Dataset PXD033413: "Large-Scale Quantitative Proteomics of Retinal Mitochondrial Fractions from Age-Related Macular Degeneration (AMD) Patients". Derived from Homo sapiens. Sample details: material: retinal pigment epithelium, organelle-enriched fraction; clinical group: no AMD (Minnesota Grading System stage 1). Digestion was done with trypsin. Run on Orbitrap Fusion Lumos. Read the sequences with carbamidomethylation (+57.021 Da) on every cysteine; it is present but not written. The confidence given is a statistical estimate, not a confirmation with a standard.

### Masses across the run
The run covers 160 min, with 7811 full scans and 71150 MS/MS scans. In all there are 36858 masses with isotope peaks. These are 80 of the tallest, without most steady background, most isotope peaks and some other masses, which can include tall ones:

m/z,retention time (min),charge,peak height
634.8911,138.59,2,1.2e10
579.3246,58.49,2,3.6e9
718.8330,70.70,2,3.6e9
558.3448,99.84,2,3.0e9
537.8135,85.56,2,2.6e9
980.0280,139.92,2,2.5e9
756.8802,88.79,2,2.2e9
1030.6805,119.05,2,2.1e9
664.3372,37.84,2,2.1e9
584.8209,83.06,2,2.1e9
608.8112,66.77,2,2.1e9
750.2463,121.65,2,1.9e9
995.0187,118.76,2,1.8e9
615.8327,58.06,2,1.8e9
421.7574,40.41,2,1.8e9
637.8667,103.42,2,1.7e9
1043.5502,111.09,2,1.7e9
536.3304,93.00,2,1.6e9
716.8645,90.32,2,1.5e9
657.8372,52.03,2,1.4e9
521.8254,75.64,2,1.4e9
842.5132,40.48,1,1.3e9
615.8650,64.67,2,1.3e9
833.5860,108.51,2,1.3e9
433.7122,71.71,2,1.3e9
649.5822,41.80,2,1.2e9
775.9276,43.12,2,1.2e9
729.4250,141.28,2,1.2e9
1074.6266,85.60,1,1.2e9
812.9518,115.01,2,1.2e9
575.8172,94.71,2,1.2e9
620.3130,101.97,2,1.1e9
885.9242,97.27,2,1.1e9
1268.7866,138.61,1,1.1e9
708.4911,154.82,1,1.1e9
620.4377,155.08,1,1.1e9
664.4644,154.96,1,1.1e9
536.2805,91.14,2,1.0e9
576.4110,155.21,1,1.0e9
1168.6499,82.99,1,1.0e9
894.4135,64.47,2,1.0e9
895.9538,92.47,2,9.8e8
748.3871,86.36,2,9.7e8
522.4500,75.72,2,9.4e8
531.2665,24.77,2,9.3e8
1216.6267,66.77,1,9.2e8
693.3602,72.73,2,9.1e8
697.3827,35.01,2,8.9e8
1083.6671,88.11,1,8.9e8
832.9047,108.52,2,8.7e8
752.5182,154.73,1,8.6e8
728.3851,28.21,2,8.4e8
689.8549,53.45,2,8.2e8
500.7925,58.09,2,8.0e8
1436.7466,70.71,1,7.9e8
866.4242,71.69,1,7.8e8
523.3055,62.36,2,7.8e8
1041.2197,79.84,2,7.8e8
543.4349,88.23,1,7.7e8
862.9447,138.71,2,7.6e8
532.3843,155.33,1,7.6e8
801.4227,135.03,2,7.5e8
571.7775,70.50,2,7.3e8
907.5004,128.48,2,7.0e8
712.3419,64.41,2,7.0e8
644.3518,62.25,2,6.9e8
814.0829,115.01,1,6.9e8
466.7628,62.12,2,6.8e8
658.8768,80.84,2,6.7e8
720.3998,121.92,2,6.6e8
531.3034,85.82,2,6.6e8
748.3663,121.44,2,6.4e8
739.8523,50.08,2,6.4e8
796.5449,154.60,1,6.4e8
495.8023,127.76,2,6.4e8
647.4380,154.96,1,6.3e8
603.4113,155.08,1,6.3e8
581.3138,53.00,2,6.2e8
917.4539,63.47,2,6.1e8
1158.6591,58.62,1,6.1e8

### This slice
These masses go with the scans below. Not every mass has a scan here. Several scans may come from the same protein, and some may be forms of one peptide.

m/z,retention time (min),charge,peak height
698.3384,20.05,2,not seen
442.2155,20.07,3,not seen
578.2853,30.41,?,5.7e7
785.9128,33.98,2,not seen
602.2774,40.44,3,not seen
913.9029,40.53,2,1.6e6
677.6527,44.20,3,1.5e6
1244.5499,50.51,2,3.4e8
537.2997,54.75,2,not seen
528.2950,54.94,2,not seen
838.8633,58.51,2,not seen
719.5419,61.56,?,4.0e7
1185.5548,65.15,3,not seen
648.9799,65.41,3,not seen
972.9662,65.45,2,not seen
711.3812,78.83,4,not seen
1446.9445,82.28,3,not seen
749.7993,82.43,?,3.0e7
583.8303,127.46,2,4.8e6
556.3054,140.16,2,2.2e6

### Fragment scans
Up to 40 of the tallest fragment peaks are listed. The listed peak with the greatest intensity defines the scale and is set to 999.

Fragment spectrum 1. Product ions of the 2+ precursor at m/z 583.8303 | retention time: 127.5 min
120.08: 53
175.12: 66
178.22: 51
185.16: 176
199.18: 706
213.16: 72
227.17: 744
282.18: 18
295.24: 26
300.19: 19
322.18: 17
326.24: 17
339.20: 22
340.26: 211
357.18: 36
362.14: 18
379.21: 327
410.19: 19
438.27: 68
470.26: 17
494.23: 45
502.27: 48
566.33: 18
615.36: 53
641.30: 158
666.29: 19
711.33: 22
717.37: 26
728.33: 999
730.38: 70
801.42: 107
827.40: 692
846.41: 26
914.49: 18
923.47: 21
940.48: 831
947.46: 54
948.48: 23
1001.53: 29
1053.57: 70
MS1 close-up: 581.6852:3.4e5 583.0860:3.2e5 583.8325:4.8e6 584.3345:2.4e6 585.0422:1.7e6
Candidate sequences:
1. LLLVSFDGFR, 99%
Ion assignments:
175.12 y1
322.18 y2
379.21 y3
494.23 y4
641.30 y5
728.33 y6
827.40 y7
940.48 y8
1053.57 y9
227.17 b2
340.26 b3
923.47 y8-NH3
199.18 a2
185.16 internal LV-CO
213.16 internal LV
282.18 internal LVS-H2O
300.19 internal LVS
326.24 internal LLV
120.08 immonium F

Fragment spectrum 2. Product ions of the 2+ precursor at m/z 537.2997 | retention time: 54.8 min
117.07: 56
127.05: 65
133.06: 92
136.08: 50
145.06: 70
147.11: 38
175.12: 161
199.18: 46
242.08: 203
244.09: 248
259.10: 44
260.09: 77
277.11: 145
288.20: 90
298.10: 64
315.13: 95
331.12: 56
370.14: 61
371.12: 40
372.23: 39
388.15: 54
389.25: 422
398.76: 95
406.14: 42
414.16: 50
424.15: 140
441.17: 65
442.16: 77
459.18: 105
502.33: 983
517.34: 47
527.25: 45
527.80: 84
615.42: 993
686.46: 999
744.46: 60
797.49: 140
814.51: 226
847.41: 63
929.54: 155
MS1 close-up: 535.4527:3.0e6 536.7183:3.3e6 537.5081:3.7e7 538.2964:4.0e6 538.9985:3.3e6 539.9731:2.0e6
Candidate sequences:
1. GSDQAIITLR, 99%
Ion assignments:
175.12 y1
288.20 y2
389.25 y3
502.33 y4
615.42 y5
686.46 y6
814.51 y7
929.54 y8
145.06 b2
260.09 b3
388.15 b4
459.18 b5
372.23 y3-NH3
797.49 y7-NH3
398.76 y7-H2O++
127.05 b2-H2O
242.08 b3-H2O
370.14 b4-H2O
371.12 b4-NH3
441.17 b5-H2O
442.16 b5-NH3
117.07 a2
244.09 internal DQ
315.13 internal DQA
331.12 internal SDQ

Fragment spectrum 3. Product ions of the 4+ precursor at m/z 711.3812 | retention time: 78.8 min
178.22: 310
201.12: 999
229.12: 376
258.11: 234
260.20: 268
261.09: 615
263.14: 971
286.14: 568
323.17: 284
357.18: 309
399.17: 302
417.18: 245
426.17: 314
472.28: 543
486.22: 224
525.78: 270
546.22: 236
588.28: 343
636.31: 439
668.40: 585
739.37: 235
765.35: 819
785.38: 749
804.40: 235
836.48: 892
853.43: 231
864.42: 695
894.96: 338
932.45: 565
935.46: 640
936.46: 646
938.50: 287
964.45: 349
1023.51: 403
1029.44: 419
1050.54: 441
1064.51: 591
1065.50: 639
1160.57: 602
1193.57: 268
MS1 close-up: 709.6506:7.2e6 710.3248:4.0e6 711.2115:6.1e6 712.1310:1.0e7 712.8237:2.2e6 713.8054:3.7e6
Candidate sequences:
1. AESKPEEEEPAKLPAVTVTPAPVPDIK, 60%
Ion assignments:
260.20 y2
472.28 y4
668.40 y6
836.48 y8
1029.44 b9
853.43 b16++
894.96 b17-H2O++

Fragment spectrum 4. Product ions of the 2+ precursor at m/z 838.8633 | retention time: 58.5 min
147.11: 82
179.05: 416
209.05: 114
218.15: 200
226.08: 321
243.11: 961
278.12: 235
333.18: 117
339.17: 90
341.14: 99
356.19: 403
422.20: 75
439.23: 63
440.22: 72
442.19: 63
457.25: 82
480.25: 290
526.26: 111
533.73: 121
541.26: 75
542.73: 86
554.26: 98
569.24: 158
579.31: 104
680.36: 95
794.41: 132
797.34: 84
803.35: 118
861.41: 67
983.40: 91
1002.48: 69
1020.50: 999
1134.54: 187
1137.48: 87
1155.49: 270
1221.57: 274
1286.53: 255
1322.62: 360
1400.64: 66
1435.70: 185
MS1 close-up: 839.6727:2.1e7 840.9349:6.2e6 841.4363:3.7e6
Candidate sequences:
1. SSEHINEGETAMLVC, 99%
Ion assignments:
179.05 y1
278.12 y2
554.26 b5
797.34 b7
983.40 b9
542.73 b10++
1155.49 b11
1286.53 b12
533.73 b10-H2O++
1137.48 b11-H2O
569.24 b11-H2O++
526.26 a5

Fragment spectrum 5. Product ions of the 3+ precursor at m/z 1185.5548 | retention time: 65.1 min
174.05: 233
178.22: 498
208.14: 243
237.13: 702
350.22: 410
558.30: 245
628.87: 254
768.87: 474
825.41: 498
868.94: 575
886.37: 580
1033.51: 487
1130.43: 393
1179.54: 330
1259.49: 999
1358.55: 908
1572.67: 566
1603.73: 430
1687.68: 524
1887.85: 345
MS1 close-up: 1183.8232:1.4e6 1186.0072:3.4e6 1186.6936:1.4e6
Candidate sequences:
1. VHIHATYHQHAASTISIDTLVEEDTGTYECR, 90%
Ion assignments:
886.37 y7
1130.43 y9
1259.49 y10
1358.55 y11
1572.67 y13
1887.85 y16
237.13 b2
350.22 b3
768.87 b14-H2O++
825.41 b15-H2O++
868.94 b16-H2O++
1033.51 b19-H2O++
1179.54 parent-H2O+++

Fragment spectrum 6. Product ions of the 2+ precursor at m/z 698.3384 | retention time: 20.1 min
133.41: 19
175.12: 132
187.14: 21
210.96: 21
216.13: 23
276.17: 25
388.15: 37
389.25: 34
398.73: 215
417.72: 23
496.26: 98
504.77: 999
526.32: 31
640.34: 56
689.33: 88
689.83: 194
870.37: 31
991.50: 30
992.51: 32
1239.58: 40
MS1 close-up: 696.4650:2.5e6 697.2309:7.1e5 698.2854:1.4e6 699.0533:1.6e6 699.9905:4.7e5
Candidate sequences:
1. ASNDPDRNHLTR, 99%
Ion assignments:
175.12 y1
276.17 y2
389.25 y3
526.32 y4
640.34 y5
398.73 y6++
504.77 y8++
388.15 b4
870.37 b8
991.50 y8-NH3
496.26 y8-NH3++
689.33 parent-H2O++
689.83 parent-NH3++
992.51 y8-NH3 13C

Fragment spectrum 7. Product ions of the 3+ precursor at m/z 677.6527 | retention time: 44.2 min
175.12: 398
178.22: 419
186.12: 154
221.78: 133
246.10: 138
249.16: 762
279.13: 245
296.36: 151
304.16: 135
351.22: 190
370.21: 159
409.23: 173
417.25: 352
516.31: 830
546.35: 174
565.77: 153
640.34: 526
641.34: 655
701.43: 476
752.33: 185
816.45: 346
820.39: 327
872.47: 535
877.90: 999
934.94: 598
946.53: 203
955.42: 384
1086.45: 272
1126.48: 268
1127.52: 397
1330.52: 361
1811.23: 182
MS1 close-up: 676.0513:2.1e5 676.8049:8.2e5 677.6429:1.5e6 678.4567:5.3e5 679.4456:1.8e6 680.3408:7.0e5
Candidate sequences:
1. YLDDRYEMEDGKVIER, 99%
Ion assignments:
175.12 y1
304.16 y2
417.25 y3
516.31 y4
701.43 y6
351.22 y6++
816.45 y7
820.39 y13++
877.90 y14++
955.42 b7
1086.45 b8
1330.52 b10
249.16 a2
186.12 internal GK

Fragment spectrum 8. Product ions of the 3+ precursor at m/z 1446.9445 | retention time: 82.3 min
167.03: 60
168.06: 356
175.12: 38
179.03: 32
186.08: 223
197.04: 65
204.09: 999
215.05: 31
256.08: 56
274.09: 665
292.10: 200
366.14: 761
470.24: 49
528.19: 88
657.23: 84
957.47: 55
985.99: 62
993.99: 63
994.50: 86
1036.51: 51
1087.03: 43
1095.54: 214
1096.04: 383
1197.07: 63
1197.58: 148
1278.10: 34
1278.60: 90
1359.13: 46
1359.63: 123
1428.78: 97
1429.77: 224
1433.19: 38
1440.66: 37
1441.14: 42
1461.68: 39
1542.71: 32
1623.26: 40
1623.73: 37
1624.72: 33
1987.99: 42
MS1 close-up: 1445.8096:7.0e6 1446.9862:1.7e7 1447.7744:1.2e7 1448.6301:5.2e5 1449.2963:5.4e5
Candidate sequences: none found

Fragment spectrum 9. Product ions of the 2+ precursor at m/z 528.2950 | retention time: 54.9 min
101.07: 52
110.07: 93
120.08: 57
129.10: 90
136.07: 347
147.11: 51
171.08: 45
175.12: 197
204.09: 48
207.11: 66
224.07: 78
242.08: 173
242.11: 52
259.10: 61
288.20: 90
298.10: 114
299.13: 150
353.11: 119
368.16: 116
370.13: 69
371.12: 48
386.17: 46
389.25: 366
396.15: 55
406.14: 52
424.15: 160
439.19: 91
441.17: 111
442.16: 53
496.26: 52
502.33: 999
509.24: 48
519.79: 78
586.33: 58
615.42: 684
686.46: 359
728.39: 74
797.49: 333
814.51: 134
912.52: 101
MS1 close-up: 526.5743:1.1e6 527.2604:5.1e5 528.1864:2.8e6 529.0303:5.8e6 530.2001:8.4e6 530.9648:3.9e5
Compared with scan 2, this peptide measures about 18.01 Da lighter. The peaks in common include that scan's y1, y2, y3, y4, y5, y6 and y7. Shifted by that mass: scan 2's b3 to 242.08, b4 to 370.13, b5 to 441.17.
Candidate sequences:
1. GS(-h2o)DQAIITLR, 60%
2. GSD(-h2o)QAIITLR, 25%
Ion assignments under the best match:
175.12 y1
288.20 y2
389.25 y3
502.33 y4
615.42 y5
686.46 y6
814.51 y7
242.08 b3
370.13 b4
441.17 b5
797.49 y7-NH3
912.52 y8-NH3
224.07 b3-H2O
353.11 b4-NH3
424.15 b5-NH3
101.07 immonium Q

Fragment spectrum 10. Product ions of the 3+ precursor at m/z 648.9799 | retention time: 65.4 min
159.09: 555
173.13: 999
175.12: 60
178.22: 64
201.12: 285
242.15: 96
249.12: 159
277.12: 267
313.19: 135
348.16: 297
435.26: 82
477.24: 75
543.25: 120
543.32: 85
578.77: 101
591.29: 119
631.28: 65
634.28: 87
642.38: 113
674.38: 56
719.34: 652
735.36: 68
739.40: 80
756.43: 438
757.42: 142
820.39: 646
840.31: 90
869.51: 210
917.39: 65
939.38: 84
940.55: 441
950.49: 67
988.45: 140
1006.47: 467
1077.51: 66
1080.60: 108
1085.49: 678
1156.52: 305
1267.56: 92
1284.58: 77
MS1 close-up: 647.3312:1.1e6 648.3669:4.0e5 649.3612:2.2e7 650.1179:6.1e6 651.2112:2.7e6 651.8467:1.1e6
Candidate sequences:
1. TVFEALQAPACHENMVK, 90%
Ion assignments:
917.39 y7
988.45 y8
1085.49 y9
543.25 y9++
1156.52 y10
578.77 y10++
1284.58 y11
201.12 b2
477.24 b4
1267.56 y11-NH3
634.28 y11-NH3++
173.13 a2
313.19 internal ALQ
348.16 internal FEA

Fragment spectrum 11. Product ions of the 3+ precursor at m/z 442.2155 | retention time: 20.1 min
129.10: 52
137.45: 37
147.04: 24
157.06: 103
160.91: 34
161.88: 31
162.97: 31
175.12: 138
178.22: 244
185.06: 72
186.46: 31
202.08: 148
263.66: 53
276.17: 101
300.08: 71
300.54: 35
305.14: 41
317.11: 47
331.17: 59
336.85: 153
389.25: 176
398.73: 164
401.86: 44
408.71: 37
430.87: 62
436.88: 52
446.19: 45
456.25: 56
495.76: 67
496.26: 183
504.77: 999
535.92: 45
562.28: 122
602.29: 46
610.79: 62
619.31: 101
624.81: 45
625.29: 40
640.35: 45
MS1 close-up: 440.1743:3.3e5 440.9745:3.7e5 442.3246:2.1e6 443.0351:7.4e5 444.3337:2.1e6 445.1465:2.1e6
Compared with scan 6, the neutral mass is about 71.04 Da lighter. Recurring here: that scan's y1, y2, y3, y5, y6++ and y8++. Shifted by that mass: scan 6's b4 to 317.11 (b3 here).
Candidate sequences:
1. SNDPDRNHLTR, 99%
Ion assignments:
175.12 y1
276.17 y2
389.25 y3
263.66 y4++
640.35 y5
398.73 y6++
456.25 y7++
504.77 y8++
336.85 y8+++
562.28 y9++
619.31 y10++
202.08 b2
317.11 b3
495.76 y8-H2O++
496.26 y8-NH3++
610.79 y10-NH3++
185.06 b2-NH3
300.08 b3-NH3

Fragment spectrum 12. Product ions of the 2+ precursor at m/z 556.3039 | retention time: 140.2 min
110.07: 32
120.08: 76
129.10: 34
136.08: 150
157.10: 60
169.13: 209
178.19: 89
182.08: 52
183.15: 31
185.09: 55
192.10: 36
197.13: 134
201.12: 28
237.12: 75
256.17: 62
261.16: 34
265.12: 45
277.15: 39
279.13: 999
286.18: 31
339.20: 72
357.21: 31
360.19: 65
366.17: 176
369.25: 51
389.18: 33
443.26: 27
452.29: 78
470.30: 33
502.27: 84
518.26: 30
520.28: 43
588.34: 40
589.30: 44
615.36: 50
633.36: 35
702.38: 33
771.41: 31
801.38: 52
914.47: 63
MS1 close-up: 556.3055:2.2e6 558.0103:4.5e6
Candidate sequences:
1. YTIAALLSPY, 99%
Ion assignments:
182.08 y1
279.13 y2
366.17 y3
265.12 b2
520.28 b5
633.36 b6
360.19 b3-H2O
502.27 b5-H2O
615.36 b6-H2O
237.12 a2
157.10 internal SP-CO
185.09 internal SP
201.12 internal LS
256.17 internal IAA
286.18 internal TIA
357.21 internal TIAA
369.25 internal IAAL
136.08 immonium Y

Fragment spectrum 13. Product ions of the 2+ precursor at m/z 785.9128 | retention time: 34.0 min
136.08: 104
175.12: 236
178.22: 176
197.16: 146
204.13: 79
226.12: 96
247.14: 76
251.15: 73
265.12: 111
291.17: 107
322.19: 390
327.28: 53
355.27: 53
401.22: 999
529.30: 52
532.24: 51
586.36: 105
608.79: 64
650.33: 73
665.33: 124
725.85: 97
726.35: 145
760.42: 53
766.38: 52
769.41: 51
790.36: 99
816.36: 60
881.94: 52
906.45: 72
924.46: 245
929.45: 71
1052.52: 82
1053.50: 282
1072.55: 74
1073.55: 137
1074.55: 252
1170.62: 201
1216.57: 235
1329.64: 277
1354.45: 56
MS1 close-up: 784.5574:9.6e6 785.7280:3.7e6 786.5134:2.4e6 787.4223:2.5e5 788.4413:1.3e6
Candidate sequences:
1. KILYEGTHLDPER, 99%
Ion assignments:
175.12 y1
401.22 y3
766.38 y6
924.46 y8
1053.50 y9
1216.57 y10
608.79 y10++
1329.64 y11
665.33 y11++
355.27 b3
1170.62 b10
906.45 y8-H2O
327.28 a3
251.15 internal HL
136.08 immonium Y

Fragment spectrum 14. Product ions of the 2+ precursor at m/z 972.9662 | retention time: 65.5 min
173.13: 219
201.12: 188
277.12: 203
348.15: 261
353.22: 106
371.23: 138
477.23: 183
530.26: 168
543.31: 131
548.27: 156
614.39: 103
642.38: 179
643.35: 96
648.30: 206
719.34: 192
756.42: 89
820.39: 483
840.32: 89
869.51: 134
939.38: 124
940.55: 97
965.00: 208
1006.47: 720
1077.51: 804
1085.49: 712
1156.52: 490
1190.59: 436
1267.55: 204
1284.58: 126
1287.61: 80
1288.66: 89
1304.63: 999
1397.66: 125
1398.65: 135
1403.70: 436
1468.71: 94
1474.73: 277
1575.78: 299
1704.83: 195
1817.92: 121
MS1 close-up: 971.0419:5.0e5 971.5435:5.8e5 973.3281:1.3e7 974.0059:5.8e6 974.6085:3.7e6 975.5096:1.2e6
Same neutral mass as scan 10, in a different charge state and at about the same time. Shared peaks include that scan's b2, b4, y9, y10 and y11.
Candidate sequences:
1. TVFEALQAPACHENMVK, 90%
Ion assignments:
1085.49 y9
1156.52 y10
1284.58 y11
1397.66 y12
1468.71 y13
201.12 b2
477.23 b4
548.27 b5
1267.55 y11-NH3
530.26 b5-H2O
643.35 b6-H2O
173.13 a2
348.15 internal FEA
1398.65 y12 13C

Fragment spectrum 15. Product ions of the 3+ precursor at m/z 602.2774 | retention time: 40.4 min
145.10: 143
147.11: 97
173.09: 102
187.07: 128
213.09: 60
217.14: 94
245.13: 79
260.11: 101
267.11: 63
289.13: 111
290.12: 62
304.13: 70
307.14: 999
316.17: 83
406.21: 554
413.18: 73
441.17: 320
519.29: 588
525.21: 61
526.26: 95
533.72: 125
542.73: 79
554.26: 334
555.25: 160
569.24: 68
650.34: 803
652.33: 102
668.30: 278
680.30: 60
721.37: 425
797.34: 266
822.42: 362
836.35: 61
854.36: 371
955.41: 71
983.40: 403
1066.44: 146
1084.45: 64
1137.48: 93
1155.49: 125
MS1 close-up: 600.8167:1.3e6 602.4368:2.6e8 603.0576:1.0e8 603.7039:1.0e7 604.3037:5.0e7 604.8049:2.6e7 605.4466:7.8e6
Against scan 4, the neutral mass is about 128.10 Da heavier. The peaks in common include that scan's b5, b7, b9, b10++ and b11. Shifted by that mass: scan 4's y1 to 307.14 (y2 here), y2 to 406.21 (y3 here).
Candidate sequences:
1. SSEHINEGETAMLVCK, 99%
Ion assignments:
147.11 y1
307.14 y2
406.21 y3
519.29 y4
650.34 y5
721.37 y6
822.42 y7
441.17 b4
554.26 b5
668.30 b6
797.34 b7
854.36 b8
983.40 b9
1084.45 b10
542.73 b10++
1155.49 b11
289.13 y2-H2O
290.12 y2-NH3
836.35 b8-H2O
1066.44 b10-H2O
533.72 b10-H2O++
1137.48 b11-H2O
569.24 b11-H2O++
413.18 a4
526.26 a5
955.41 a9
145.10 internal TA-CO
173.09 internal TA
187.07 internal EG
217.14 internal ML-CO
245.13 internal ML
260.11 internal VC
267.11 internal EH
304.13 internal TAM
316.17 internal AML

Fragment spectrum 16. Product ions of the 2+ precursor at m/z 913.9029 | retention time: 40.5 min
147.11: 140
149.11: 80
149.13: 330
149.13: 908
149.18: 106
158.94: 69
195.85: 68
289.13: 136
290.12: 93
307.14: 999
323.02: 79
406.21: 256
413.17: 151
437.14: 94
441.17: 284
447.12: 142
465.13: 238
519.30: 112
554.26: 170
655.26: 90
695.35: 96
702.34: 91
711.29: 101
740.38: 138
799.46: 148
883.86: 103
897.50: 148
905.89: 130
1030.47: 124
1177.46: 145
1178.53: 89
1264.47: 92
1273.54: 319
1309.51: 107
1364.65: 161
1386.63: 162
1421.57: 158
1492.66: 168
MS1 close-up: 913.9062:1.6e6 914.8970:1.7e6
Compared with scan 15, this peptide measures about 21.98 Da heavier. Shared peaks include that scan's b4, b5, y1, y2, y3 and y4. Moved by the same mass: that scan's b11 to 1177.46.
Candidate sequences:
1. SSEHINEGETAMLVCK and a sodium ion in place of a proton (+21.982 Da), position not fixed by the fragments, 90%
Ion assignments:
147.11 y1
307.14 y2
406.21 y3
519.30 y4
1030.47 y9
1273.54 y11
1386.63 y12
441.17 b4
554.26 b5
1177.46 b11
711.29 b13++
289.13 y2-H2O
290.12 y2-NH3
413.17 a4

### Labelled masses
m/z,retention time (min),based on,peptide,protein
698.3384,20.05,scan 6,ASNDPDRNHLTR,BSG
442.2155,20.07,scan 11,SNDPDRNHLTR,BSG
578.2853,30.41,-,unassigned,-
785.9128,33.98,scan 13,KILYEGTHLDPER,COX20
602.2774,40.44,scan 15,SSEHINEGETAMLVCK,BSG
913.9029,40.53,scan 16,SSEHINEGETAMLVCK + a sodium ion in place of a proton (+21.982 Da) (site open),BSG
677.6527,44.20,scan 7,YLDDRYEMEDGKVIER,ADCY9
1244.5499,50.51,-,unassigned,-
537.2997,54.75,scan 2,GSDQAIITLR,BSG
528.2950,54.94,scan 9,GS(-h2o)DQAIITLR (site uncertain),BSG
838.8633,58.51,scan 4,SSEHINEGETAMLVC,BSG
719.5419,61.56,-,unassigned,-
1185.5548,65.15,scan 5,VHIHATYHQHAASTISIDTLVEEDTGTYECR,BSG
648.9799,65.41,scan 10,TVFEALQAPACHENMVK,AP2A1
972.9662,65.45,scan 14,TVFEALQAPACHENMVK,AP2A1
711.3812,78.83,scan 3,AESKPEEEEPAKLPAVTVTPAPVPDIK (uncertain),"SLC24A1, if the peptide is right"
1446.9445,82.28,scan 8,unassigned,-
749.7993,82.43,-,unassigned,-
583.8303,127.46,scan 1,LLLVSFDGFR,ENPP4 (or a close relative)
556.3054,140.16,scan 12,YTIAALLSPY,TTR

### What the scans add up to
- Scans 2, 4, 5, 6, 9, 11, 15 and 16: 6 peptides of Basigin (BSG, P35613). These scans cover residues 79-121, 228-243 and 308-317 of its 385 residues.